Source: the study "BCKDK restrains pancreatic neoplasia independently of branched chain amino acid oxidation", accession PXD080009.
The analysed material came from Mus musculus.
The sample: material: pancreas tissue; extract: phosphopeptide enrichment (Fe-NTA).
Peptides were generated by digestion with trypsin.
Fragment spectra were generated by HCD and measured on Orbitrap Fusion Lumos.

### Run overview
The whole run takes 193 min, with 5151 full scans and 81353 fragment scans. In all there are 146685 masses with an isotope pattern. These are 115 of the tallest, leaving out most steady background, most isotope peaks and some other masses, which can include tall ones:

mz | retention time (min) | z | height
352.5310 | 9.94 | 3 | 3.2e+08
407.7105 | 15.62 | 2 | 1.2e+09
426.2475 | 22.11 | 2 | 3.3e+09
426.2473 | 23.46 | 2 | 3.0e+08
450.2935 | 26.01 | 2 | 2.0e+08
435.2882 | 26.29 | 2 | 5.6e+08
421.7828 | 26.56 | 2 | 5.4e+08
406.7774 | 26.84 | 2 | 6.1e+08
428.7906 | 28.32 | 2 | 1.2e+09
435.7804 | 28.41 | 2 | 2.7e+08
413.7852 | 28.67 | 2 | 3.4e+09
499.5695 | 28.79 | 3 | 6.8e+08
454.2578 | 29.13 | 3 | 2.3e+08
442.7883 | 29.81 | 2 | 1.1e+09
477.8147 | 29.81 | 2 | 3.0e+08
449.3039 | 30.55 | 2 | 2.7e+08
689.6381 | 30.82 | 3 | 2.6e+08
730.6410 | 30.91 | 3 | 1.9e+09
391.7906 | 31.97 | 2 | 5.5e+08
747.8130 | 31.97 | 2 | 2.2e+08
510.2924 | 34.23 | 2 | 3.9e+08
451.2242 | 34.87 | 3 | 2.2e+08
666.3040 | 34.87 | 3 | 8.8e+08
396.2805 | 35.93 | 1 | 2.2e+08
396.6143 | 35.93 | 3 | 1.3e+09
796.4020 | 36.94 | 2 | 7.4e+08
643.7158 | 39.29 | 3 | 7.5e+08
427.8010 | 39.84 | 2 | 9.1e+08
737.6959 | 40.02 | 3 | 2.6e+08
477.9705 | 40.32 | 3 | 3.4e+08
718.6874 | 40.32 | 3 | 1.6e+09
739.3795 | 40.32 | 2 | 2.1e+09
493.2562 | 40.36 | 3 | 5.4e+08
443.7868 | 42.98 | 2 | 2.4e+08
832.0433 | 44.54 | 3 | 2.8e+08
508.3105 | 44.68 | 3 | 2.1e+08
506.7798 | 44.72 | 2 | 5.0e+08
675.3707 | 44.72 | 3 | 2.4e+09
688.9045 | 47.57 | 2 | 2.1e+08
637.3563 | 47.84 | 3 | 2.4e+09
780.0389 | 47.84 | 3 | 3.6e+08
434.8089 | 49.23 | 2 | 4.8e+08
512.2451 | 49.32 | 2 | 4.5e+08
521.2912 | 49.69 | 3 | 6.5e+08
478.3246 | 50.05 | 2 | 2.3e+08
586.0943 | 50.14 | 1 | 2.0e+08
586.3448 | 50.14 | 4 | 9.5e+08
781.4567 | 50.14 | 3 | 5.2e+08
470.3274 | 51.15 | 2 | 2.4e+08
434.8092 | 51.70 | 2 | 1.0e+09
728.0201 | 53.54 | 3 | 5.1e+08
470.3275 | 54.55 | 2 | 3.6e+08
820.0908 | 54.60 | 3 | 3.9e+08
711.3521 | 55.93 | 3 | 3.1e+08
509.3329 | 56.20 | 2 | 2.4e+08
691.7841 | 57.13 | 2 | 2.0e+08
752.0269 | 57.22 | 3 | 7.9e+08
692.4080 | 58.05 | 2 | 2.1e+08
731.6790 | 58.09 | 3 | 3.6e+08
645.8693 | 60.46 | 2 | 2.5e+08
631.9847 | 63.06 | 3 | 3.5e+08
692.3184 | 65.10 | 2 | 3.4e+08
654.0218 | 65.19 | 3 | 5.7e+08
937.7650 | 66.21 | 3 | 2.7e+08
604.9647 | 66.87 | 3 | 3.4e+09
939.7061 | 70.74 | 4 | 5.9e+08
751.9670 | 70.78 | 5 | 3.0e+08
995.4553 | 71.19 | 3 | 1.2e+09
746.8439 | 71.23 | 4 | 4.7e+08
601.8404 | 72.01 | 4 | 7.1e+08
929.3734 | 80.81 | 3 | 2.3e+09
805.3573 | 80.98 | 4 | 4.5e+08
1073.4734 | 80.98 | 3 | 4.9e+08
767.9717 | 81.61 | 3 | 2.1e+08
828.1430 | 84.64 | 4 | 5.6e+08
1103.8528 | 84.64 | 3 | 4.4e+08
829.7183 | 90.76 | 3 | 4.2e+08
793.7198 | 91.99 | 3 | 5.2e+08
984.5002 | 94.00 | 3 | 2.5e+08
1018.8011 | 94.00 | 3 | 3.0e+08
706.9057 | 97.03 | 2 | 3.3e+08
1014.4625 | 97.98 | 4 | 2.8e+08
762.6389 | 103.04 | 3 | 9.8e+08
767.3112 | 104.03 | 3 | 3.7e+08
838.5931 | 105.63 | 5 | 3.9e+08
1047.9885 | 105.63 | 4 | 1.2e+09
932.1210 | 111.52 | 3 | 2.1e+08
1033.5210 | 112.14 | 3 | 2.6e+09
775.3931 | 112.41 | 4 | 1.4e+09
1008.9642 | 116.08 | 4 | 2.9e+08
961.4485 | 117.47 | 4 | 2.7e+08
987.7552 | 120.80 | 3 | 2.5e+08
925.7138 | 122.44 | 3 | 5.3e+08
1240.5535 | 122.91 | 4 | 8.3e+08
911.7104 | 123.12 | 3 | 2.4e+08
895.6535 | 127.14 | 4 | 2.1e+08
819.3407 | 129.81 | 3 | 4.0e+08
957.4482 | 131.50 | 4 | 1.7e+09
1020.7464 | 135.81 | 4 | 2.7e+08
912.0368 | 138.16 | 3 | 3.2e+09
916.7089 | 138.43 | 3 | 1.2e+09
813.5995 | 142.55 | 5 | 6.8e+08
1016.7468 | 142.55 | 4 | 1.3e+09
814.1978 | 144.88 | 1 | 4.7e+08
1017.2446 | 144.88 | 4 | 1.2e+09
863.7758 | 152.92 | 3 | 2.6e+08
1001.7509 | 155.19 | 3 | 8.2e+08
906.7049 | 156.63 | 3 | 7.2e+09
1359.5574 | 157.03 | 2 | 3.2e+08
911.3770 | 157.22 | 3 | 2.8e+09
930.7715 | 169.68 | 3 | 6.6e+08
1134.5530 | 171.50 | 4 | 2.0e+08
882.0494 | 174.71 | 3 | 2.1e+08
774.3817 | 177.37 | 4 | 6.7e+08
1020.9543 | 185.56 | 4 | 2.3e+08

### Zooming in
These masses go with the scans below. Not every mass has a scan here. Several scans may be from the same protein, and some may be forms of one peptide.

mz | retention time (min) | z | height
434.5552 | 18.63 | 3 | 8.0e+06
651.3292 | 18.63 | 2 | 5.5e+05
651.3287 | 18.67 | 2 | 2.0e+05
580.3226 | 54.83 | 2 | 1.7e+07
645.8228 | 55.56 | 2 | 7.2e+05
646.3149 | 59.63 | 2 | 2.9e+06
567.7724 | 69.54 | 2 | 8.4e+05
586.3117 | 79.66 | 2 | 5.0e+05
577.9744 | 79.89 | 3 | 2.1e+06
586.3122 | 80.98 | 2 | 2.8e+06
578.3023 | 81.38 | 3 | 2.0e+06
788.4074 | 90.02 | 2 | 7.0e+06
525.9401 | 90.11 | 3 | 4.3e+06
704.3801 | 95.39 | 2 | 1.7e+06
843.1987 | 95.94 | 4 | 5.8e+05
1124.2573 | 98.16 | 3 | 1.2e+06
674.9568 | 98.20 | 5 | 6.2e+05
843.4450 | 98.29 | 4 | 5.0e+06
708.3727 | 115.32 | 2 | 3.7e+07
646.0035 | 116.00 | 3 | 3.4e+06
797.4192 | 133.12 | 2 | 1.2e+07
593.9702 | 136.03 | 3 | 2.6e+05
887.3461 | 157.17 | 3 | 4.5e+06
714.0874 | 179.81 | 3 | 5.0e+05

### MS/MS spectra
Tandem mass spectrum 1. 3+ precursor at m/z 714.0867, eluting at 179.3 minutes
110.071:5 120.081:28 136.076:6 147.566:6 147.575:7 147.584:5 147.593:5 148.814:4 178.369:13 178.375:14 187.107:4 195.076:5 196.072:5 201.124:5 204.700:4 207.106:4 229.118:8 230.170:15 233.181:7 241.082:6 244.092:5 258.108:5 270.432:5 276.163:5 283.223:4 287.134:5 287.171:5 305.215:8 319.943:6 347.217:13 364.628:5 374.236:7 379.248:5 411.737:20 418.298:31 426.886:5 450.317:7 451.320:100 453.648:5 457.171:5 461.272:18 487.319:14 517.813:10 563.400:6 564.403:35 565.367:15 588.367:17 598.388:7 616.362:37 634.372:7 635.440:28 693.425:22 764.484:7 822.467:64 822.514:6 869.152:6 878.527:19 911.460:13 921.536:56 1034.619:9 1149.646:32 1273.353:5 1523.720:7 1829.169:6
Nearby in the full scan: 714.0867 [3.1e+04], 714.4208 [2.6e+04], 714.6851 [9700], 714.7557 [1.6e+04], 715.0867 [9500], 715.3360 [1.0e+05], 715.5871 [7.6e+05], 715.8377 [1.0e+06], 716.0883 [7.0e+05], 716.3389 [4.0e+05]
Top candidate: [TMTpro]-IFQEVIDLGGEAIK[TMTpro]
Confidence: confident, 99%
Protein: Pancreatic alpha-amylase 2a5 (Amy2a5, P00688)
Matched peaks: imm(F) = 120.08; int EV-CO = 201.12; int EV = 229.12; int GGE = 244.09; int QE = 258.11; whole tag = 305.22; y4-NH3++ = 374.24; b1 = 418.30; y1 = 451.32; y2 = 564.40; b2 = 565.37; y3 = 635.44; b3 = 693.43; y4 = 764.48; b4 = 822.47; y6 = 878.53; b5 = 921.54; b6 = 1034.62; b7 = 1149.65

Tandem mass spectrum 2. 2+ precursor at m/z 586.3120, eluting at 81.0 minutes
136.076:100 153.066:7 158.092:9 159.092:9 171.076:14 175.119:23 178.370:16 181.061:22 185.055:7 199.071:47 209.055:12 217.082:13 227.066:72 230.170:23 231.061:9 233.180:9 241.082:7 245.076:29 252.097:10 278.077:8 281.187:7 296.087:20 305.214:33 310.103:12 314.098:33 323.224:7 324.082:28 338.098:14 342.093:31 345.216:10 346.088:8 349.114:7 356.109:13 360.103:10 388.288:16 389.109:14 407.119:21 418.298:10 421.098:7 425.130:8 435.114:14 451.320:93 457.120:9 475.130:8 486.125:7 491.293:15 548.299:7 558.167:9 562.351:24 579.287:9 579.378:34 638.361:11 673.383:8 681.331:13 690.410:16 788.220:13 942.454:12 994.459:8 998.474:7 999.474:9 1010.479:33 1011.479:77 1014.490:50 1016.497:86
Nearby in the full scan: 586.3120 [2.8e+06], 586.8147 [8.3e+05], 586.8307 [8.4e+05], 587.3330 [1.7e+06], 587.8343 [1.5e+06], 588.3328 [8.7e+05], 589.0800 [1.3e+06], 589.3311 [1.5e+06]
Top candidate: no reliable match

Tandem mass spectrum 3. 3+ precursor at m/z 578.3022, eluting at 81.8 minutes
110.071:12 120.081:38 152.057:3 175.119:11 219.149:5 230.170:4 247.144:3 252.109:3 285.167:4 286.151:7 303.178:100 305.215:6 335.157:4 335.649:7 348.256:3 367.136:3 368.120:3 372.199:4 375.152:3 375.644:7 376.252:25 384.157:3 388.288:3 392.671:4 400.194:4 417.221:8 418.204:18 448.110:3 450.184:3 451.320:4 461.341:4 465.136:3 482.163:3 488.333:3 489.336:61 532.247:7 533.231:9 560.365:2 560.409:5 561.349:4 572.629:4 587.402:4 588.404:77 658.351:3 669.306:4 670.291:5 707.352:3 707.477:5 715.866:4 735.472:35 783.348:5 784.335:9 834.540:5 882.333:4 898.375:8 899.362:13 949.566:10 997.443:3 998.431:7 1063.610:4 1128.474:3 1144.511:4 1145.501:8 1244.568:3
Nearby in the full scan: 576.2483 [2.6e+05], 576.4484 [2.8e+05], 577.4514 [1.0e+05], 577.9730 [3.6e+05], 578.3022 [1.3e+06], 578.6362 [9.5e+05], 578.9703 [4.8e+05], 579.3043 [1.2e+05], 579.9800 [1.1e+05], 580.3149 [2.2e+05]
Top candidate: [TMTpro]-ALVFVDNHDN[Deamidated]QR
Confidence: confident, 99%
Protein: Pancreatic alpha-amylase 2a5 (Amy2a5, P00688) (or a close relative)
Matched peaks: imm(H) = 110.07; imm(F) = 120.08; y1 = 175.12; int VF-CO = 219.15; int VF = 247.14; int NH = 252.11; y2-H2O = 285.17; y2-NH3 = 286.15; y2 = 303.18; whole tag = 305.22; y5++ = 335.65; a1 = 348.26; int DNH = 367.14; int HDN[Deamidated] = 368.12; b1 = 376.25; y6-NH3++ = 384.16; y6++ = 392.67; y3-H2O = 400.19; y3 = 418.20; y7++ = 450.18; a2 = 461.34; int DNHD = 482.16; b2 = 489.34; y4 = 533.23; a3 = 560.41; p-NH3+++ = 572.63; b3 = 588.40; b9++ = 658.35; y5 = 670.29; b10-NH3++ = 707.35; a4 = 707.48; b10++ = 715.87; b4 = 735.47; y6 = 784.34; b5 = 834.54; y7-NH3 = 882.33; y7 = 899.36; b6 = 949.57; y8 = 998.43; b7 = 1063.61; y9-NH3 = 1128.47; y9 = 1145.50; y10 = 1244.57

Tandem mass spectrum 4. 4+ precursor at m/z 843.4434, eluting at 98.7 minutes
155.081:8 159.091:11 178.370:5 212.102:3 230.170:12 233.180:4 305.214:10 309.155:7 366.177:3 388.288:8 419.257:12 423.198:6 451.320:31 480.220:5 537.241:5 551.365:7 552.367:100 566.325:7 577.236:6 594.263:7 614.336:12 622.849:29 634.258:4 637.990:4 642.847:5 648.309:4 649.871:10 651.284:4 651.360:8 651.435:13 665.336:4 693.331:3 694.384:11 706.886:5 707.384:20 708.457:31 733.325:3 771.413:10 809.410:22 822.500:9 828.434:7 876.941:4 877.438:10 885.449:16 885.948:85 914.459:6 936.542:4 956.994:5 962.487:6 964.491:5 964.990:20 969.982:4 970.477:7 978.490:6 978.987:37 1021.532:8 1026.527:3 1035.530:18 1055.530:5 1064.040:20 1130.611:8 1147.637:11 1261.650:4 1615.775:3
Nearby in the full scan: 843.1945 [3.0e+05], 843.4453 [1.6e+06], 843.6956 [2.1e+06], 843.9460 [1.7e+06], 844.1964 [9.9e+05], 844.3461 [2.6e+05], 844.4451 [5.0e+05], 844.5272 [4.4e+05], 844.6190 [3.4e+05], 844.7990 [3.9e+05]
Top candidate: [TMTpro]-NFQN[Deamidated]GK[TMTpro]DQNDWIGPPNNNGVTK[TMTpro]
Confidence: confident, 99%
Protein: Pancreatic alpha-amylase 2a5 (Amy2a5, P00688)
Matched peaks: int GP = 155.08; imm(W) = 159.09; int PN = 212.10; whole tag = 305.21; int PPN = 309.16; int GPPN = 366.18; b1 = 419.26; int PPNN = 423.20; y1 = 451.32; int PPNNN = 537.24; y2 = 552.37; b2 = 566.33; int PPNNNG = 594.26; y9-NH3++ = 614.34; y9++ = 622.85; y10-NH3++ = 642.85; b6++ = 649.87; y10++ = 651.36; y3 = 651.44; b3 = 694.38; b7++ = 707.38; y4 = 708.46; b8++ = 771.41; b4 = 809.41; y5 = 822.50; b9++ = 828.43; b10-H2O++ = 876.94; b10-NH3++ = 877.44; b10++ = 885.95; y6 = 936.54; b11-H2O++ = 969.98; b11-NH3++ = 970.48; b11++ = 978.99; b12-H2O++ = 1026.53; b12++ = 1035.53; b13-NH3++ = 1055.53; b13++ = 1064.04; y8-NH3 = 1130.61; y8 = 1147.64

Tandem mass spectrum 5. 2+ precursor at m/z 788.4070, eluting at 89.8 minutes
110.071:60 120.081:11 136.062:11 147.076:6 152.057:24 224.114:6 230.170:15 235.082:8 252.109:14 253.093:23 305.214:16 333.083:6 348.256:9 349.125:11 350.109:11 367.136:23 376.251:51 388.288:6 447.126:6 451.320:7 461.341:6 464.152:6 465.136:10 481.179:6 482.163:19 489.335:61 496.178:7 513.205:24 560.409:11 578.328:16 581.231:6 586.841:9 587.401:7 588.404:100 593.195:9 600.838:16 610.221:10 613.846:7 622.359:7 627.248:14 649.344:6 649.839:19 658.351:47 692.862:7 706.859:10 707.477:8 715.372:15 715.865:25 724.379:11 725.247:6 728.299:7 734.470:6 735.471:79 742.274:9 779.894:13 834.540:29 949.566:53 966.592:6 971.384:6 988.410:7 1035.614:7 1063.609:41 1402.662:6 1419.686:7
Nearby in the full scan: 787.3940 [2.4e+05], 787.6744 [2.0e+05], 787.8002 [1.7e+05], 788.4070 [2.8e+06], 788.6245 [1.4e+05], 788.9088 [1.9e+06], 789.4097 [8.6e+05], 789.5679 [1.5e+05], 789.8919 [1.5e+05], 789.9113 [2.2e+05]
Compared with scan 3, this peptide measures about 157.09 Da lighter. Shared peaks include scan 3's b1, b2, b3, b4, b5, b6, b7 and b9++. Shifted by that mass: that scan's y5 to 513.21 (y4 here), y6 to 627.25 (y5 here), y7 to 742.27 (y6 here), y9 to 988.41 (y8 here).
Top candidate: [TMTpro]-ALVFVDNHDNQ
Confidence: confident, 99%
Protein: Pancreatic alpha-amylase 2a5 (Amy2a5, P00688) (or a close relative)
Matched peaks: imm(H) = 110.07; imm(F) = 120.08; y1 = 147.08; int NH-CO = 224.11; int NH = 252.11; int HD = 253.09; whole tag = 305.21; a1 = 348.26; int DNH = 367.14; b1 = 376.25; a2 = 461.34; int NHDN = 481.18; int DNHD = 482.16; b2 = 489.34; y4-NH3 = 496.18; y4 = 513.21; a3 = 560.41; b3 = 588.40; b8++ = 600.84; y5-NH3 = 610.22; y5 = 627.25; b9-H2O++ = 649.34; b9-NH3++ = 649.84; b9++ = 658.35; b10-NH3++ = 706.86; a4 = 707.48; b10++ = 715.37; y6-NH3 = 725.25; b4 = 735.47; y6 = 742.27; p-NH3++ = 779.89; b5 = 834.54; b6 = 949.57; y8-NH3 = 971.38; y8 = 988.41; a7 = 1035.61; b7 = 1063.61

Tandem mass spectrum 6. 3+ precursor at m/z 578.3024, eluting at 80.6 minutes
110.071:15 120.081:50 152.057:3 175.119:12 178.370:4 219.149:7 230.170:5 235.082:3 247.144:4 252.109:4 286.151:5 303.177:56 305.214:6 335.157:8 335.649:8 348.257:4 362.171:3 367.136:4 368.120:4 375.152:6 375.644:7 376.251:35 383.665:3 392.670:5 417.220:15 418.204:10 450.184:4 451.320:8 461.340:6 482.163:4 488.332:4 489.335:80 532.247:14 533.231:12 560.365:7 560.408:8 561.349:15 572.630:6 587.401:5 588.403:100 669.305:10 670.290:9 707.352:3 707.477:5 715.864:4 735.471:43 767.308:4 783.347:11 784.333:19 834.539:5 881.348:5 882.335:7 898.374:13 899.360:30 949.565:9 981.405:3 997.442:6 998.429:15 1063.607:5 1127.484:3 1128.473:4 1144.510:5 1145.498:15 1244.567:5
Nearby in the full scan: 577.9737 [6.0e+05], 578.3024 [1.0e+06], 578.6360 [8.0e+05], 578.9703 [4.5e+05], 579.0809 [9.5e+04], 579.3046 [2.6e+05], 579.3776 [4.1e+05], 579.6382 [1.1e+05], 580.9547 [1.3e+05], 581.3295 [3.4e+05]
Same precursor as scan 3. Shared peaks include that scan's y5++, y6, y6++, y7, y7++, y8, y9 and y10.
Top candidate: [TMTpro]-ALVFVDNHDN[Deamidated]QR
Confidence: confident, 98%
Protein: Pancreatic alpha-amylase 2a5 (Amy2a5, P00688) (or a close relative)
Matched peaks: imm(H) = 110.07; imm(F) = 120.08; y1 = 175.12; int VF-CO = 219.15; int VF = 247.14; int NH = 252.11; y2-NH3 = 286.15; y2 = 303.18; whole tag = 305.21; y5++ = 335.65; a1 = 348.26; int FVD = 362.17; int DNH = 367.14; int HDN[Deamidated] = 368.12; b1 = 376.25; y6-H2O++ = 383.67; y6++ = 392.67; y3 = 418.20; y7++ = 450.18; a2 = 461.34; int DNHD = 482.16; b2 = 489.34; y4 = 533.23; a3 = 560.41; p-NH3+++ = 572.63; b3 = 588.40; y5 = 670.29; b10-NH3++ = 707.35; a4 = 707.48; b10++ = 715.86; b4 = 735.47; y6-NH3 = 767.31; y6 = 784.33; b5 = 834.54; y7-H2O = 881.35; y7-NH3 = 882.34; y7 = 899.36; b6 = 949.57; y8-NH3 = 981.41; y8 = 998.43; b7 = 1063.61; y9-H2O = 1127.48; y9-NH3 = 1128.47; y9 = 1145.50; y10 = 1244.57

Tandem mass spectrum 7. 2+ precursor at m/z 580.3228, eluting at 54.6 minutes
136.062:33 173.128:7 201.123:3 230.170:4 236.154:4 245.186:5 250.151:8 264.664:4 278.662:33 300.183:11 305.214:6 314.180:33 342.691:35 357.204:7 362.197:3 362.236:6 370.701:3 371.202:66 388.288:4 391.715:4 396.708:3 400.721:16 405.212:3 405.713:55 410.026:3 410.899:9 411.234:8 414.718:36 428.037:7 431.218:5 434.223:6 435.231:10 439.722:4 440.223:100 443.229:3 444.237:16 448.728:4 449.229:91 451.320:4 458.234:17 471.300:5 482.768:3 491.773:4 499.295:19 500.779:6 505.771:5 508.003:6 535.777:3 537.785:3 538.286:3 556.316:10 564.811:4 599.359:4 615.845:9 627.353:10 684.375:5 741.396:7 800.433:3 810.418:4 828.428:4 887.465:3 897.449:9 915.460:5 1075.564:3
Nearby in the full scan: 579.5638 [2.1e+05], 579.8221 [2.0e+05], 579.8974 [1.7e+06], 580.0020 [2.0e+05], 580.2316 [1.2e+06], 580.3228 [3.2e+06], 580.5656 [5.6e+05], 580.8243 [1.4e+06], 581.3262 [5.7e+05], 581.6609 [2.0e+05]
Top candidate: [TMTpro]-GHGAGGSSIL
Confidence: confident, 99%
Protein: Pancreatic alpha-amylase 2a5 (Amy2a5, P00688)
Matched peaks: int SI-CO = 173.13; int SI = 201.12; y2 = 245.19; whole tag = 305.21; b5++ = 342.69; b6-H2O++ = 362.20; b1 = 362.24; b6++ = 371.20; b7-H2O++ = 405.71; b7++ = 414.72; b8-H2O++ = 449.23; b8++ = 458.23; a2 = 471.30; b2 = 499.30; b9-H2O++ = 505.77; b3 = 556.32; a4 = 599.36; b4 = 627.35; b5 = 684.38; b6 = 741.40; a7 = 800.43; b7-H2O = 810.42; b7 = 828.43; a8 = 887.47; b8-H2O = 897.45; b8 = 915.46

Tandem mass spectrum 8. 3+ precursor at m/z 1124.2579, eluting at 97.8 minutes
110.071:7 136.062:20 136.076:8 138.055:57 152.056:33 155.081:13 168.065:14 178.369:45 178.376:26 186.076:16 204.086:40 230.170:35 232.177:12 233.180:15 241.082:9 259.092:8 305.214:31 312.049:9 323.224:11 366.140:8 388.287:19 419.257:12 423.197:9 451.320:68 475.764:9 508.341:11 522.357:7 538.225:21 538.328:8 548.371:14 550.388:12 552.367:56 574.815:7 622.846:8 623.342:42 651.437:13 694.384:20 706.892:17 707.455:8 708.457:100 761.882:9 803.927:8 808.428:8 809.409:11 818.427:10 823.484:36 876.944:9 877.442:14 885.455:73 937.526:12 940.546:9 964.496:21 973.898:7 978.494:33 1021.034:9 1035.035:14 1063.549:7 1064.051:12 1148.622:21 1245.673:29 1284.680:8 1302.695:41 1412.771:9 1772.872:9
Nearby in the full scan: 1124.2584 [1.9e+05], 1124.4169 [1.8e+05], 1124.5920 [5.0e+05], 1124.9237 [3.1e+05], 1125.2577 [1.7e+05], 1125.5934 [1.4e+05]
The same neutral mass as scan 4, in a different charge state. A modification may sit on another residue here, which would move the fragments between the two sites. Recurring here: scan 4's b1, b3, y1, y2, y3 and y4.
Top candidate: [TMTpro]-NFQNGK[TMTpro]DQNDWIGPPNNN[Deamidated]GVTK[TMTpro]
Confidence: confident, 99%
Protein: Pancreatic alpha-amylase 2a5 (Amy2a5, P00688)
Matched peaks: int GP = 155.08; whole tag = 305.21; b1 = 419.26; int PPNN = 423.20; y1 = 451.32; int PPNNN[Deamidated] = 538.23; a2 = 538.33; y2 = 552.37; y8++ = 574.82; y9++ = 623.34; y3 = 651.44; b3 = 694.38; b7++ = 706.89; y4 = 708.46; b4 = 808.43; y5 = 823.48; b10-NH3++ = 876.94; b10-NH3++ isotope = 877.44; b10++ = 885.46; y6 = 937.53; b11++ = 978.49; b12++ = 1035.04; b13++ = 1063.55; b13++ isotope = 1064.05; y8 = 1148.62; y9 = 1245.67; y10-H2O = 1284.68; y10 = 1302.70; b7 = 1412.77

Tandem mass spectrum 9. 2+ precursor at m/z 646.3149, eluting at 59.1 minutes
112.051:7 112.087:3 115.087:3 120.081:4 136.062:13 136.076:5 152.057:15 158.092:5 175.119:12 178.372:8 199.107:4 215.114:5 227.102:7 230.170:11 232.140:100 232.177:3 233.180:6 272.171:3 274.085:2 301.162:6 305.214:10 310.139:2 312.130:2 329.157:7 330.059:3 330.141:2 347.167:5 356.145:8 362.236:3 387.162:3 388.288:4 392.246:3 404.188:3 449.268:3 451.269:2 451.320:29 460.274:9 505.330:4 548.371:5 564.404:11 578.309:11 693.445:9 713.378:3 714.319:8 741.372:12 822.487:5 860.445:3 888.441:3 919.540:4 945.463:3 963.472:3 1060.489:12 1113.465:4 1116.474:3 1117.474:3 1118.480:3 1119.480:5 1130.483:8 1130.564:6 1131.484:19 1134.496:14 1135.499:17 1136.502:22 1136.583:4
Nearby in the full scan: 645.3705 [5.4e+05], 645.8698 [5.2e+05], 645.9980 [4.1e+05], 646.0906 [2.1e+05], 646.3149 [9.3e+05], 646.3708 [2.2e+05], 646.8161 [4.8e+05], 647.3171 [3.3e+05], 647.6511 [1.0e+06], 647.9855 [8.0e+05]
Top candidate: [TMTpro]-GSEYFGN[Deamidated]GR
Confidence: confident, 99%
Protein: Pancreatic alpha-amylase 2a5 (Amy2a5, P00688)
Matched peaks: imm(R-NH3) = 112.09; imm(F) = 120.08; imm(Y) = 136.08; y1-NH3 = 158.09; y1 = 175.12; y2-NH3 = 215.11; y2 = 232.14; whole tag = 305.21; y3-H2O = 329.16; y3-NH3 = 330.14; y3 = 347.17; b1 = 362.24; y4-NH3 = 387.16; y4 = 404.19; b2 = 449.27; b3 = 578.31; a4 = 713.38; y6 = 714.32; b4 = 741.37; a5 = 860.45; b5 = 888.44; b6 = 945.46; b7 = 1060.49

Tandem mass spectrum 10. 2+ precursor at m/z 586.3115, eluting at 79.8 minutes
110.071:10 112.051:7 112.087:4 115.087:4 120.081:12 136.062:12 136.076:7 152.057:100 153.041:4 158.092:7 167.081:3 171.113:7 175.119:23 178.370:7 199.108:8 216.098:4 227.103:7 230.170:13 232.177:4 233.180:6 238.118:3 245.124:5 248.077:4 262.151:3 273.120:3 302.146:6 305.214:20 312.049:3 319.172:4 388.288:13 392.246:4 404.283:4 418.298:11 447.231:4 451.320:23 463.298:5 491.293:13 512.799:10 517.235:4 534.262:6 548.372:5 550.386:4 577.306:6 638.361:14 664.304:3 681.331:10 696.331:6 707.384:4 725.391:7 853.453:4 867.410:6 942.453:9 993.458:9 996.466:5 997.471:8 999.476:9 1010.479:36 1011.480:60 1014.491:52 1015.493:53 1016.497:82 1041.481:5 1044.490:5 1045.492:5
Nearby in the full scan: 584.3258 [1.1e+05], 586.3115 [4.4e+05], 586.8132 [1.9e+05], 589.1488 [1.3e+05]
Top candidate: [TMTpro]-WFSQGSR
Confidence: confident, 99%
Protein: Pancreatic alpha-amylase 2a5 (Amy2a5, P00688) (or a close relative)
Matched peaks: imm(R-NH3) = 112.09; imm(F) = 120.08; y1-NH3 = 158.09; y1 = 175.12; y2-NH3 = 245.12; y2 = 262.15; y3-NH3 = 302.15; whole tag = 305.21; y3 = 319.17; y4 = 447.23; a1 = 463.30; b1 = 491.29; y5-NH3 = 517.24; y5 = 534.26; p-H2O++ = 577.31; b2 = 638.36; y6-NH3 = 664.30; y6 = 681.33; b3-H2O = 707.38; b3 = 725.39; b4 = 853.45

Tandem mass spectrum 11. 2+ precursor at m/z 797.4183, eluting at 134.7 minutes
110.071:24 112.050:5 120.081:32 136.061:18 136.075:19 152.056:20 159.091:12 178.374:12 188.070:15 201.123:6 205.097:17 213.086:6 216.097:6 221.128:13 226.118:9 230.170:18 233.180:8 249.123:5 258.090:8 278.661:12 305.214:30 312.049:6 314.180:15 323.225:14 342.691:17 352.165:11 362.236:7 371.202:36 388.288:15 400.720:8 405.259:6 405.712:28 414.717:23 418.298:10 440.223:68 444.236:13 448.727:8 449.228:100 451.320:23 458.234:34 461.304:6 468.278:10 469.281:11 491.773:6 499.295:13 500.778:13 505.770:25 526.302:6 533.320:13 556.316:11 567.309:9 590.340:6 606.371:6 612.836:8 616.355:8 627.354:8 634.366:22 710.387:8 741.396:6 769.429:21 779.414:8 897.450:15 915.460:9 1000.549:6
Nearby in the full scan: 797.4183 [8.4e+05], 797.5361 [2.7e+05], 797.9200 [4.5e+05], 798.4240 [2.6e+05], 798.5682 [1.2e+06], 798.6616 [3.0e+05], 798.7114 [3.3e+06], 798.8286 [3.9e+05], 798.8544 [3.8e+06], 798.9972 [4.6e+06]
Against scan 7, the neutral mass is about 434.19 Da heavier. The peaks in common include scan 7's b2, b3, b4, b6, b6++, b7++, b8 and b8++.
Top candidate: [TMTpro]-GHGAGGSSILTFW
Confidence: confident, 99%
Protein: Pancreatic alpha-amylase 2a5 (Amy2a5, P00688)
Matched peaks: imm(H) = 110.07; imm(F) = 120.08; imm(W) = 159.09; int SI = 201.12; y1 = 205.10; int TF-CO = 221.13; int TF = 249.12; whole tag = 305.21; y2 = 352.17; b1 = 362.24; b6++ = 371.20; b7-H2O++ = 405.71; b7++ = 414.72; b8-H2O++ = 449.23; b8++ = 458.23; b2 = 499.30; b9-H2O++ = 505.77; b3 = 556.32; b11-H2O++ = 612.84; b4 = 627.35; b6 = 741.40; b8-H2O = 897.45; b8 = 915.46

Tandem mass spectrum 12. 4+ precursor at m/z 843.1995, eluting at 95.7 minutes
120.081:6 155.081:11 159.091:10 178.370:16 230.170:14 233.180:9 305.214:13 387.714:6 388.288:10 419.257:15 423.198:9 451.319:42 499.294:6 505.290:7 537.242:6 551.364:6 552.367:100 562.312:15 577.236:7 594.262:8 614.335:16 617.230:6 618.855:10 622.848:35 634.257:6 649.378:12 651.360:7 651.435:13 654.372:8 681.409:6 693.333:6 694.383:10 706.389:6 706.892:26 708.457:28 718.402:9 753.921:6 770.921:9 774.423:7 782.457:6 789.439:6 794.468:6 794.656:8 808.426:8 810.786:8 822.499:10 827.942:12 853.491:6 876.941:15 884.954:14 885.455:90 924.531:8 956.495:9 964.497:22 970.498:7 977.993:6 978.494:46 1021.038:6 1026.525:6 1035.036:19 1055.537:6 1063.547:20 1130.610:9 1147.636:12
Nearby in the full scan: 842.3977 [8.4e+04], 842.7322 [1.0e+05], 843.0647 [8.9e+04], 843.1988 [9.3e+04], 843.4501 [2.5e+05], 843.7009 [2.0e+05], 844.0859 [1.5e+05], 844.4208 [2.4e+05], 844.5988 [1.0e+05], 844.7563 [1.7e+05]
Against scan 4, the neutral mass is about 0.98 Da lighter. Shared peaks include scan 4's y1, y2, y3, y4, y5, y8, y9++ and y10++. Moved by the same mass, divided by the ion's charge: scan 4's b4 to 808.43, b6++ to 649.38, b7++ to 706.89, b8++ to 770.92, b9++ to 827.94.
Top candidate: [TMTpro]-NFQNGK[TMTpro]DQNDWIGPPNNNGVTK[TMTpro]
Confidence: confident, 99%
Protein: Pancreatic alpha-amylase 2a5 (Amy2a5, P00688)
Matched peaks: imm(F) = 120.08; int GP = 155.08; imm(W) = 159.09; whole tag = 305.21; b1 = 419.26; int PPNN = 423.20; y1 = 451.32; int PPNNN = 537.24; y2 = 552.37; int PPNNNG = 594.26; y9-NH3++ = 614.34; y9++ = 622.85; b6++ = 649.38; y10++ = 651.36; y3 = 651.44; b3 = 694.38; b7++ = 706.89; y4 = 708.46; b8++ = 770.92; b4 = 808.43; y5 = 822.50; b9++ = 827.94; b10-NH3++ = 876.94; b10++ = 885.46; y15-H2O++ = 970.50; b11++ = 978.49; b12-NH3++ = 1026.53; b12++ = 1035.04; b13++ = 1063.55; y8-NH3 = 1130.61; y8 = 1147.64

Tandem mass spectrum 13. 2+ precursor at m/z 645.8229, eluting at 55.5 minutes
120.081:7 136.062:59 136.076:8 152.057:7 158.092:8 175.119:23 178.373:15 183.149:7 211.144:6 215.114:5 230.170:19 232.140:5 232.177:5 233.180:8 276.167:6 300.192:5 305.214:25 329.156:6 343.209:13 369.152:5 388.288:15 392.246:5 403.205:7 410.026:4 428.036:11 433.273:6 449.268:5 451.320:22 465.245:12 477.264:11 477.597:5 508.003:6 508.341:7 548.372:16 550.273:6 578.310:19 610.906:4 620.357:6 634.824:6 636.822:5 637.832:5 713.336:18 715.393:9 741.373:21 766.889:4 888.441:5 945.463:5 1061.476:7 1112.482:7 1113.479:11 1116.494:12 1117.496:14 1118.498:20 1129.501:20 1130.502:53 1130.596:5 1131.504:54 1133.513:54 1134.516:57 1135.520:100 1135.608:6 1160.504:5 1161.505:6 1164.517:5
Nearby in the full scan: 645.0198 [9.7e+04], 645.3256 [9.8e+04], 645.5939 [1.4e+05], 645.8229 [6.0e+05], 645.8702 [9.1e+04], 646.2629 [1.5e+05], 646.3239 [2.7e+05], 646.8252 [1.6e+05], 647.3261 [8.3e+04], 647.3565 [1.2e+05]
Compared with scan 9, this peptide measures about 0.98 Da lighter. Shared peaks include scan 9's b2, b3, b4, b5, b6, y1 and y2. Moved by the same mass: that scan's y4 to 403.21, y6 to 713.34.
Top candidate: [TMTpro]-GSEYFGNGR
Confidence: confident, 99%
Protein: Pancreatic alpha-amylase 2a5 (Amy2a5, P00688)
Matched peaks: imm(F) = 120.08; imm(Y) = 136.08; y1-NH3 = 158.09; y1 = 175.12; y2-NH3 = 215.11; y2 = 232.14; whole tag = 305.21; y3-NH3 = 329.16; y4 = 403.21; b2 = 449.27; y5 = 550.27; b3 = 578.31; p-H2O++ = 636.82; y6 = 713.34; b4 = 741.37; b5 = 888.44; b6 = 945.46

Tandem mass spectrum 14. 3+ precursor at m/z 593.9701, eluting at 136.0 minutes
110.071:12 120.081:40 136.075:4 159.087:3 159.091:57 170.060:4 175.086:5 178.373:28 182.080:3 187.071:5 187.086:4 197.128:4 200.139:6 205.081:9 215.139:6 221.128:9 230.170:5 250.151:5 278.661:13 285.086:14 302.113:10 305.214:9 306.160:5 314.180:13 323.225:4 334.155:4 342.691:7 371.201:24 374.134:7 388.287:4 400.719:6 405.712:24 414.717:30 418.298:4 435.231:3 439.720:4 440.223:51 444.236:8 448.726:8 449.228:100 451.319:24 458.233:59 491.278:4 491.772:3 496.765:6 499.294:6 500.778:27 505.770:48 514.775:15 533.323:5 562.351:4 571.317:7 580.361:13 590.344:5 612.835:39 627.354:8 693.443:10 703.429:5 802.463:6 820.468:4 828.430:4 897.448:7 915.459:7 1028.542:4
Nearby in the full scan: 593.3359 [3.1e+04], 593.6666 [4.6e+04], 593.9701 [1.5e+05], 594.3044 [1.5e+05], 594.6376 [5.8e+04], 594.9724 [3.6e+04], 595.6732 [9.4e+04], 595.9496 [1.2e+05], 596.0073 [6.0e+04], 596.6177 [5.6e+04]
Compared with scan 11, the neutral mass is about 186.07 Da heavier. Shared peaks include scan 11's b2, b4, b6++, b7++, b8 and b8++.
Top candidate: [TMTpro]-GHGAGGSSILTFWDA
Confidence: confident, 99%
Protein: Pancreatic alpha-amylase 2a5 (Amy2a5, P00688)
Matched peaks: imm(H) = 110.07; imm(F) = 120.08; imm(W) = 159.09; y2-H2O = 187.07; int LT-H2O = 197.13; y2 = 205.08; int LT = 215.14; b2++ = 250.15; b3++ = 278.66; int WD = 302.11; whole tag = 305.21; int FW-CO = 306.16; b4++ = 314.18; int FW = 334.16; b5++ = 342.69; b6++ = 371.20; b7-H2O++ = 405.71; b7++ = 414.72; b8-H2O++ = 449.23; b8++ = 458.23; b2 = 499.29; b9-H2O++ = 505.77; b9++ = 514.78; b10++ = 571.32; b11-H2O++ = 612.84; b4 = 627.35; b7 = 828.43; b8-H2O = 897.45; b8 = 915.46; b9 = 1028.54

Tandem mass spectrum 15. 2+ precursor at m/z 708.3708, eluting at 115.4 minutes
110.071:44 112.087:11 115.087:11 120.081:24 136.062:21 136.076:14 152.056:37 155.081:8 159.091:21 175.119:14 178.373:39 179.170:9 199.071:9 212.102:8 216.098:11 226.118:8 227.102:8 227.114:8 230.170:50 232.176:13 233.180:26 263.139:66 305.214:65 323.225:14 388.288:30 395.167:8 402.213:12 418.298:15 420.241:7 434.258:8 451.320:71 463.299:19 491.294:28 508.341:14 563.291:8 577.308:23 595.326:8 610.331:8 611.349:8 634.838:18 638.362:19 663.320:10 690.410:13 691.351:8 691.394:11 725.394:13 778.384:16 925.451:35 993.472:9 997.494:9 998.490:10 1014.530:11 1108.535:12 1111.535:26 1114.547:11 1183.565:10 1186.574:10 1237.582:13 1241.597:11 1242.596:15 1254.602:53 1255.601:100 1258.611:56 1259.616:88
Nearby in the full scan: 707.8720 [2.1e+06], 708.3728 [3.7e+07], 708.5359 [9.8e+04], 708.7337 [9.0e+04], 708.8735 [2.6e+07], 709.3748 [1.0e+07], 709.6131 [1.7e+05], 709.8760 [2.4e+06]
Compared with scan 10, the neutral mass is about 244.12 Da heavier. The peaks in common include scan 10's b1, b2 and b3. Shifted by that mass: that scan's y3 to 563.29 (y5 here), y4 to 691.35 (y6 here), y5 to 778.38 (y7 here), y6 to 925.45 (y8 here).
Top candidate: [TMTpro]-WFSQGSRPF
Confidence: confident, 99%
Protein: Pancreatic alpha-amylase 2a5 (Amy2a5, P00688) (or a close relative)
Matched peaks: imm(R-NH3) = 112.09; imm(F) = 120.08; imm(W) = 159.09; y2 = 263.14; whole tag = 305.21; y3-NH3 = 402.21; a1 = 463.30; b1 = 491.29; y5 = 563.29; b7++ = 577.31; b2 = 638.36; y6 = 691.35; b3 = 725.39; y7 = 778.38; y8 = 925.45

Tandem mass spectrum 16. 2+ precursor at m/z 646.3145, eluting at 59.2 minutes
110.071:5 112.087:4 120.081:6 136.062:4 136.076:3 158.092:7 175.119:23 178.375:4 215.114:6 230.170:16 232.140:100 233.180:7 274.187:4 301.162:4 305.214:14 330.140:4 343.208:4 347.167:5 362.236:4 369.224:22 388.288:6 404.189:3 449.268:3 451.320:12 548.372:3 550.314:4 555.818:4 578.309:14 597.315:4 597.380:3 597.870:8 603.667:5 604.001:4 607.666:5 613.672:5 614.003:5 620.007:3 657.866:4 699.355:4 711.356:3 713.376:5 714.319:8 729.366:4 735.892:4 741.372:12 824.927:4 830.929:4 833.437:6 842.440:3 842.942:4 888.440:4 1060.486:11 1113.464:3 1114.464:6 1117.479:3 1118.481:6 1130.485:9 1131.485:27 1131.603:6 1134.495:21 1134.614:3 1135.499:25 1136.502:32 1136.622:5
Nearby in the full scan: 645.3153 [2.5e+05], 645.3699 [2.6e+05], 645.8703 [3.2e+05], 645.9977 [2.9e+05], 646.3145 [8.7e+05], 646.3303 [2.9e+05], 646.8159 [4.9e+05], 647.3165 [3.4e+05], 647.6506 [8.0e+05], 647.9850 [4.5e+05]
Same precursor as scan 9 and at about the same time. Shared peaks include scan 9's b4, b5, b7, y1, y2, y3, y4 and y6.
Top candidate: [TMTpro]-GSEYFGN[Deamidated]GR
Confidence: confident, 99%
Protein: Pancreatic alpha-amylase 2a5 (Amy2a5, P00688)
Matched peaks: imm(R-NH3) = 112.09; imm(F) = 120.08; imm(Y) = 136.08; y1-NH3 = 158.09; y1 = 175.12; y2-NH3 = 215.11; y2 = 232.14; whole tag = 305.21; y3-NH3 = 330.14; y3 = 347.17; b1 = 362.24; y4 = 404.19; b2 = 449.27; a3 = 550.31; b3 = 578.31; a4 = 713.38; y6 = 714.32; b4 = 741.37; b5 = 888.44; b7 = 1060.49

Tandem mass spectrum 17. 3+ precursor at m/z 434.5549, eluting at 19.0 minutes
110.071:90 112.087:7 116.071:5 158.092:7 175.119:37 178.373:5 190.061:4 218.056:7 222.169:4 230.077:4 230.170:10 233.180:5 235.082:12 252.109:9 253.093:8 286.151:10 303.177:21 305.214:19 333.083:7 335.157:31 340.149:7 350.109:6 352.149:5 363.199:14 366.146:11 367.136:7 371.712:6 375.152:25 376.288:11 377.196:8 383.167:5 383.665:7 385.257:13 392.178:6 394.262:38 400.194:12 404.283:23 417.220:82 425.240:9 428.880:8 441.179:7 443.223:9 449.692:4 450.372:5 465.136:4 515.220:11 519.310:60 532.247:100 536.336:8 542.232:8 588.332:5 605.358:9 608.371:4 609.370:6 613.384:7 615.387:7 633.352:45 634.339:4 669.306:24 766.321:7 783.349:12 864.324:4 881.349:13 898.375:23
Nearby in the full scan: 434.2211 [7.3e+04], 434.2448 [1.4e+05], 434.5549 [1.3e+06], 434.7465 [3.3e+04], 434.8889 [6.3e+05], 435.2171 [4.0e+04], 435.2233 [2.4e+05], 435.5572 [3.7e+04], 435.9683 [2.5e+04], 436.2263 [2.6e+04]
Top candidate: [TMTpro]-VDNHDNQR
Confidence: confident, 99%
Protein: Pancreatic alpha-amylase 2a5 (Amy2a5, P00688) (or a close relative)
Matched peaks: imm(H) = 110.07; imm(R-NH3) = 112.09; y1-NH3 = 158.09; y1 = 175.12; int DN = 230.08; int NH = 252.11; int HD = 253.09; y2-NH3 = 286.15; y2 = 303.18; whole tag = 305.21; y5++ = 335.16; int DNH = 367.14; a1 = 376.29; b4-NH3++ = 377.20; y6-NH3++ = 383.67; y6++ = 392.18; y3-NH3 = 400.19; b1 = 404.28; y3 = 417.22; p-NH3+++ = 428.88; y7-NH3++ = 441.18; b5++ = 443.22; y7++ = 449.69; y4-NH3 = 515.22; b2 = 519.31; y4 = 532.25; a3 = 605.36; b3 = 633.35; y5 = 669.31; y6-NH3 = 766.32; y6 = 783.35; y7-NH3 = 881.35; y7 = 898.38

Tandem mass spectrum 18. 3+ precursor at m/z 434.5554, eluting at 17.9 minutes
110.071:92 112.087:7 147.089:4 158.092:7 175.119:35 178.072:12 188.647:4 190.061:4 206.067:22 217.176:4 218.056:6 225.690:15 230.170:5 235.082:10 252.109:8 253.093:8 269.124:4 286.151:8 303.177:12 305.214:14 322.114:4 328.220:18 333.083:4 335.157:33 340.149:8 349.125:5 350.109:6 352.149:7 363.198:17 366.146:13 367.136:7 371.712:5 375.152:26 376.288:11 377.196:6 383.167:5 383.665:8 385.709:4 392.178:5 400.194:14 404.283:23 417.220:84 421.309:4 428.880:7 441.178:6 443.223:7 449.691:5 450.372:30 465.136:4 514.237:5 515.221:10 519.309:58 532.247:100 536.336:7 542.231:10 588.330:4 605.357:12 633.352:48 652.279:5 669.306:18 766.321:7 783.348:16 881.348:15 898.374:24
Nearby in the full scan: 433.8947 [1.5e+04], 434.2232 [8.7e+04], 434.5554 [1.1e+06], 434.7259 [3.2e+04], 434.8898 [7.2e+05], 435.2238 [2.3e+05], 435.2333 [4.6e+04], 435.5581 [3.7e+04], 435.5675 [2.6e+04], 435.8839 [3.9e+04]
The same precursor as scan 17. The peaks in common include that scan's y3, y4, y5, y5++, y6, y6++, y7 and y7++.
Top candidate: [TMTpro]-VDNHDNQR
Confidence: confident, 99%
Protein: Pancreatic alpha-amylase 2a5 (Amy2a5, P00688) (or a close relative)
Matched peaks: imm(H) = 110.07; imm(R-NH3) = 112.09; y1-NH3 = 158.09; y1 = 175.12; int NH = 252.11; int HD = 253.09; y2-NH3 = 286.15; y2 = 303.18; whole tag = 305.21; y5++ = 335.16; int DNH = 367.14; a1 = 376.29; b4-NH3++ = 377.20; y6-NH3++ = 383.67; b4++ = 385.71; y6++ = 392.18; y3-NH3 = 400.19; b1 = 404.28; y3 = 417.22; p-NH3+++ = 428.88; y7-NH3++ = 441.18; b5++ = 443.22; y7++ = 449.69; y4-H2O = 514.24; y4-NH3 = 515.22; b2 = 519.31; y4 = 532.25; a3 = 605.36; b3 = 633.35; y5-NH3 = 652.28; y5 = 669.31; y6-NH3 = 766.32; y6 = 783.35; y7-NH3 = 881.35; y7 = 898.37

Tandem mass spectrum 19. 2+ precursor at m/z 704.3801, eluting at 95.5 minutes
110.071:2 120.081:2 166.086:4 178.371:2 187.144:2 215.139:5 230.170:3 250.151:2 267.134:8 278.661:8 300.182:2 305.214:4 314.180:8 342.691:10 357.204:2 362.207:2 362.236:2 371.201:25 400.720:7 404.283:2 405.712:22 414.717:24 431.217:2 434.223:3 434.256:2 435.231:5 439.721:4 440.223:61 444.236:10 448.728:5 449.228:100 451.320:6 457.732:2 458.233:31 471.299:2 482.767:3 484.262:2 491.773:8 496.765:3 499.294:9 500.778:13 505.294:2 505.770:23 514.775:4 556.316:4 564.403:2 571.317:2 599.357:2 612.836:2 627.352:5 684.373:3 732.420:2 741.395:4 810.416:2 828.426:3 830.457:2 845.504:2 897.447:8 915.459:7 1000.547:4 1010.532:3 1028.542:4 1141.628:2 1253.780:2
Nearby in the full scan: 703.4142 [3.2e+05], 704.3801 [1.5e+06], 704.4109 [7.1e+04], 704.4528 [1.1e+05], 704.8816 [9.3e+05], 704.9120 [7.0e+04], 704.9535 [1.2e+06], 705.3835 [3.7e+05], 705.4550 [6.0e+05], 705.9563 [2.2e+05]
Compared with scan 11, this peptide measures about 186.08 Da lighter. Recurring here: scan 11's b2, b3, b4, b6, b6++, b7++, b8 and b8++. Shifted by that mass: that scan's y2 to 166.09 (y1 here).
Top candidate: [TMTpro]-GHGAGGSSILTF
Confidence: confident, 99%
Protein: Pancreatic alpha-amylase 2a5 (Amy2a5, P00688)
Matched peaks: imm(H) = 110.07; imm(F) = 120.08; y1 = 166.09; int LT-CO = 187.14; int LT = 215.14; y2 = 267.13; whole tag = 305.21; y3-H2O = 362.21; b1 = 362.24; b6++ = 371.20; b7-H2O++ = 405.71; b7++ = 414.72; b8-H2O++ = 449.23; b8++ = 458.23; a2 = 471.30; b2 = 499.29; b9-H2O++ = 505.77; b9++ = 514.78; b3 = 556.32; b10++ = 571.32; a4 = 599.36; b11-H2O++ = 612.84; b4 = 627.35; b5 = 684.37; b6 = 741.40; b7-H2O = 810.42; b7 = 828.43; b8-H2O = 897.45; b8 = 915.46; a9 = 1000.55; b9-H2O = 1010.53; b9 = 1028.54; b10 = 1141.63

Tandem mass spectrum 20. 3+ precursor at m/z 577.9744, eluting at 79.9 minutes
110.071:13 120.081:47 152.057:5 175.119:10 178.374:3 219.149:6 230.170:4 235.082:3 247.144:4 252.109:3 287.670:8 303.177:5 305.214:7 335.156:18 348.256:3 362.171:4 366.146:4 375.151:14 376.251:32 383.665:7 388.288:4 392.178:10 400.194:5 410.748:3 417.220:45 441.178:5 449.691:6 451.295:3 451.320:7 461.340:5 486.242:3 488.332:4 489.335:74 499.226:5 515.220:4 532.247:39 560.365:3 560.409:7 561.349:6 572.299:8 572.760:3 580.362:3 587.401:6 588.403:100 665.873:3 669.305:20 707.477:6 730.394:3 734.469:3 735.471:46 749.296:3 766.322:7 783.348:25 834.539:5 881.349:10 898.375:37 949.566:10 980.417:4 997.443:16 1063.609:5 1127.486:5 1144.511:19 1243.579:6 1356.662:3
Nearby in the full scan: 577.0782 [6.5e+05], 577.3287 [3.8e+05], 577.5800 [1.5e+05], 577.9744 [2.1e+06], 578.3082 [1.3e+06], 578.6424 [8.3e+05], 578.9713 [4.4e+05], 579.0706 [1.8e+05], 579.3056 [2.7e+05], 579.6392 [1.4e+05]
Relative to scan 3, this peptide measures about 0.98 Da lighter. Shared peaks include scan 3's b2, b3, b4, b5, b6, b7, y1 and y2. Moved by the same mass, divided by the ion's charge: scan 3's y3 to 417.22, y4 to 532.25, y5 to 669.31, y5++ to 335.16, y6 to 783.35.
Top candidate: [TMTpro]-ALVFVDNHDNQR
Confidence: confident, 99%
Protein: Pancreatic alpha-amylase 2a5 (Amy2a5, P00688) (or a close relative)
Matched peaks: imm(H) = 110.07; imm(F) = 120.08; y1 = 175.12; int VF-CO = 219.15; int VF = 247.14; int NH = 252.11; y2 = 303.18; whole tag = 305.21; y5++ = 335.16; a1 = 348.26; int FVD = 362.17; b1 = 376.25; y6-NH3++ = 383.67; y6++ = 392.18; y3-NH3 = 400.19; y3 = 417.22; y7-NH3++ = 441.18; y7++ = 449.69; a2 = 461.34; b2 = 489.34; y8++ = 499.23; y4-NH3 = 515.22; y4 = 532.25; a3 = 560.41; p-NH3+++ = 572.30; y9++ = 572.76; b3 = 588.40; y5 = 669.31; a4 = 707.48; b4 = 735.47; y6-NH3 = 766.32; y6 = 783.35; b5 = 834.54; y7-NH3 = 881.35; y7 = 898.38; b6 = 949.57; y8-NH3 = 980.42; y8 = 997.44; b7 = 1063.61; y9-NH3 = 1127.49; y9 = 1144.51; y10 = 1243.58; y11 = 1356.66

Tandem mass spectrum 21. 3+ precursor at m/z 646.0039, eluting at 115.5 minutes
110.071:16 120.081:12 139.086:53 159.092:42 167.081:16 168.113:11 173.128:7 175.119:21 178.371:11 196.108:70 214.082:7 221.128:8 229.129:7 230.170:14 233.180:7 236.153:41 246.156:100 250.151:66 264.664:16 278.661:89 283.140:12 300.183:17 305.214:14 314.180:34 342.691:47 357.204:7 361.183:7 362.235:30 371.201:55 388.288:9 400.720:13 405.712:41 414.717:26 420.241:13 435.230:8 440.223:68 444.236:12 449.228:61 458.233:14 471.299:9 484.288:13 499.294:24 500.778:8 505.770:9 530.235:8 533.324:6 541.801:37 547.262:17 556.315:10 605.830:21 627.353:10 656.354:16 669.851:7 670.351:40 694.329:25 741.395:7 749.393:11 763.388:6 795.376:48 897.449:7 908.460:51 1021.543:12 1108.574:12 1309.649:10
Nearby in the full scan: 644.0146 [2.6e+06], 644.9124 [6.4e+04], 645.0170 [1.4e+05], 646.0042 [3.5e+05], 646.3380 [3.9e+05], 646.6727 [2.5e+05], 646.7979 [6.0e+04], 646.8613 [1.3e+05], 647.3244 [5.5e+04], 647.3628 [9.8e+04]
Against scan 14, the neutral mass is about 156.10 Da heavier. The peaks in common include scan 14's b2++, b3++, b4, b4++, b5++, b6++, b7++ and b8++. Shifted by that mass: that scan's y2 to 361.18 (y3 here).
Top candidate: [TMTpro]-GHGAGGSSILTFWDAR
Confidence: confident, 99%
Protein: Pancreatic alpha-amylase 2a5 (Amy2a5, P00688)
Matched peaks: imm(H) = 110.07; imm(F) = 120.08; imm(W) = 159.09; y1 = 175.12; y2-NH3 = 229.13; y2 = 246.16; b2++ = 250.15; b3++ = 278.66; whole tag = 305.21; b4++ = 314.18; b5++ = 342.69; y3 = 361.18; b1 = 362.24; b6++ = 371.20; b7-H2O++ = 405.71; b7++ = 414.72; b8-H2O++ = 449.23; b8++ = 458.23; a2 = 471.30; b2 = 499.29; b9-H2O++ = 505.77; y4-NH3 = 530.24; y4 = 547.26; b3 = 556.32; b4 = 627.35; y5 = 694.33; b6 = 741.40; y6 = 795.38; b8-H2O = 897.45; y7 = 908.46; y8 = 1021.54; y9 = 1108.57; y12 = 1309.65

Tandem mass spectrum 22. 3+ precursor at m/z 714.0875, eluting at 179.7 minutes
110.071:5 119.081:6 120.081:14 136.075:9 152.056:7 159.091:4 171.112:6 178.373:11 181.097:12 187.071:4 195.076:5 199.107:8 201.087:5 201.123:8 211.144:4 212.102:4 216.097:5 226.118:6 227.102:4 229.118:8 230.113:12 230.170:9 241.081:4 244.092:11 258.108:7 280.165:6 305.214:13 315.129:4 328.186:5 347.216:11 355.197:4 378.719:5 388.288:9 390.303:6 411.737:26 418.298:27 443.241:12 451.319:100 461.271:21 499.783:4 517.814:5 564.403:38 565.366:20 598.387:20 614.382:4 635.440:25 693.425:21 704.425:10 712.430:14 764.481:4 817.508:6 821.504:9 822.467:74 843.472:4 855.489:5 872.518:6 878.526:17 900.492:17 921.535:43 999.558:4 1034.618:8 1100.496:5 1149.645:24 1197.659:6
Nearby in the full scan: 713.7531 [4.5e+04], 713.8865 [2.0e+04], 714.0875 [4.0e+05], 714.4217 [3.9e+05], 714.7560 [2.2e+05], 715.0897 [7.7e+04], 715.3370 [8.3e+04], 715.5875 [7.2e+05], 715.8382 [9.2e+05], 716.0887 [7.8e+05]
The same precursor as scan 1 and at about the same time. The peaks in common include that scan's b5, b6, b7, y1, y2, y3, y4 and y6.
Top candidate: [TMTpro]-IFQEVIDLGGEAIK[TMTpro]
Confidence: confident, 99%
Protein: Pancreatic alpha-amylase 2a5 (Amy2a5, P00688)
Matched peaks: imm(F) = 120.08; int LG = 171.11; int GE = 187.07; int EA = 201.09; int EV-CO = 201.12; int EV = 229.12; int QE-CO = 230.11; int GGE = 244.09; int QE = 258.11; whole tag = 305.21; int GGEA = 315.13; int VID = 328.19; a1 = 390.30; b1 = 418.30; y1 = 451.32; y2 = 564.40; b2 = 565.37; y3 = 635.44; b3 = 693.43; y4 = 764.48; y5 = 821.50; b4 = 822.47; y6 = 878.53; b5 = 921.54; b6 = 1034.62; b7 = 1149.65

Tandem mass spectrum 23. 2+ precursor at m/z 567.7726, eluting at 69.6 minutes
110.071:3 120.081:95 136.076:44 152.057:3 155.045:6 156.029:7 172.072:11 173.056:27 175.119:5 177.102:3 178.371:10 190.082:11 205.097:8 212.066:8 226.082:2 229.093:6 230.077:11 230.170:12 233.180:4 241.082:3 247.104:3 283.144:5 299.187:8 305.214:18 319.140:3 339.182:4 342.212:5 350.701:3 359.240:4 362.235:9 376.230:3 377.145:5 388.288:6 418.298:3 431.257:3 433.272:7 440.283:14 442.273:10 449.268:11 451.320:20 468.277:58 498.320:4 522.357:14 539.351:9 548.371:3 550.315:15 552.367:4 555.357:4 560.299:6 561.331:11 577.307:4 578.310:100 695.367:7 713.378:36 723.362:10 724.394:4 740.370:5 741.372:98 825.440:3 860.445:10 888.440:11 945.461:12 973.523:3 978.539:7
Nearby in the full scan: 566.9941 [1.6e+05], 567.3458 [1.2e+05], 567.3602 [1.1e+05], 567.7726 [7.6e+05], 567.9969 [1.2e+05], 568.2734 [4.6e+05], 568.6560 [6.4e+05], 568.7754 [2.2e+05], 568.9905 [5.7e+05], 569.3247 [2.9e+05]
Relative to scan 13, the neutral mass is about 156.10 Da lighter. Shared peaks include scan 13's b2, b3, b4, b5 and b6. Moved by the same mass: that scan's y4 to 247.10 (y3 here).
Top candidate: [TMTpro]-GSEYFGNG
Confidence: confident, 99%
Protein: Pancreatic alpha-amylase 2a5 (Amy2a5, P00688)
Matched peaks: imm(F) = 120.08; imm(Y) = 136.08; y2-H2O = 172.07; y2-NH3 = 173.06; int FG-CO = 177.10; y2 = 190.08; int FG = 205.10; y3-H2O = 229.09; y3-NH3 = 230.08; y3 = 247.10; whole tag = 305.21; int FGN = 319.14; b1 = 362.24; y4-NH3 = 377.15; b2-H2O = 431.26; b2 = 449.27; a3 = 550.32; b3-H2O = 560.30; b3 = 578.31; a4 = 713.38; b4-H2O = 723.36; b4 = 741.37; a5 = 860.45; b5 = 888.44; b6 = 945.46

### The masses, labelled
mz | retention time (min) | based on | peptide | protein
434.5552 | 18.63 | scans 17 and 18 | [TMTpro]-VDNHDNQR | Amy2a5 (or a close relative)
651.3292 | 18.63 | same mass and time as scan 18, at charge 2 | [TMTpro]-VDNHDNQR | Amy2a5 (or a close relative)
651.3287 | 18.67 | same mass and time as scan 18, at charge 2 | [TMTpro]-VDNHDNQR | Amy2a5 (or a close relative)
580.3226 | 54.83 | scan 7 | [TMTpro]-GHGAGGSSIL | Amy2a5
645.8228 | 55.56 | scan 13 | [TMTpro]-GSEYFGNGR | Amy2a5
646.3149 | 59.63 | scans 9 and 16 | [TMTpro]-GSEYFGN[Deamidated]GR | Amy2a5
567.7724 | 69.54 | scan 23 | [TMTpro]-GSEYFGNG | Amy2a5
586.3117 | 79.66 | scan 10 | [TMTpro]-WFSQGSR | Amy2a5 (or a close relative)
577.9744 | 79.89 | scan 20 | [TMTpro]-ALVFVDNHDNQR | Amy2a5 (or a close relative)
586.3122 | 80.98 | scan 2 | unlabelled | -
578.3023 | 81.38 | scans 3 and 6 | [TMTpro]-ALVFVDNHDN[Deamidated]QR | Amy2a5 (or a close relative)
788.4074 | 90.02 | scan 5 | [TMTpro]-ALVFVDNHDNQ | Amy2a5 (or a close relative)
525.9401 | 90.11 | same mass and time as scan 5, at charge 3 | [TMTpro]-ALVFVDNHDNQ | Amy2a5 (or a close relative)
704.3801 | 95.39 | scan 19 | [TMTpro]-GHGAGGSSILTF | Amy2a5
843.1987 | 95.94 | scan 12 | [TMTpro]-NFQNGK[TMTpro]DQNDWIGPPNNNGVTK[TMTpro] | Amy2a5
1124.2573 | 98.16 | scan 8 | [TMTpro]-NFQNGK[TMTpro]DQNDWIGPPNNN[Deamidated]GVTK[TMTpro] | Amy2a5
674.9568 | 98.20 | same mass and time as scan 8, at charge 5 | [TMTpro]-NFQNGK[TMTpro]DQNDWIGPPNNN[Deamidated]GVTK[TMTpro] | Amy2a5
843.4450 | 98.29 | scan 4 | [TMTpro]-NFQN[Deamidated]GK[TMTpro]DQNDWIGPPNNNGVTK[TMTpro] | Amy2a5
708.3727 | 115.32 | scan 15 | [TMTpro]-WFSQGSRPF | Amy2a5 (or a close relative)
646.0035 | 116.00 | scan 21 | [TMTpro]-GHGAGGSSILTFWDAR | Amy2a5
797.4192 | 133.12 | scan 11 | [TMTpro]-GHGAGGSSILTFW | Amy2a5
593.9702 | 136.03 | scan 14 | [TMTpro]-GHGAGGSSILTFWDA | Amy2a5
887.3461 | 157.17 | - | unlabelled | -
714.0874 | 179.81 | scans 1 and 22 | [TMTpro]-IFQEVIDLGGEAIK[TMTpro] | Amy2a5

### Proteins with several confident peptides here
- Scans 1, 3, 4, 5, 6, 7, 8, 9, 10, 11, 12, 13, 14, 15, 16, 17, 18, 19, 20, 21, 22 and 23: 14 peptides of Pancreatic alpha-amylase 2a5 (Amy2a5, P00688). These scans cover residues 233-264, 304-331 and 359-380 of its 508 residues. 5 of the peptides could also come from a close relative.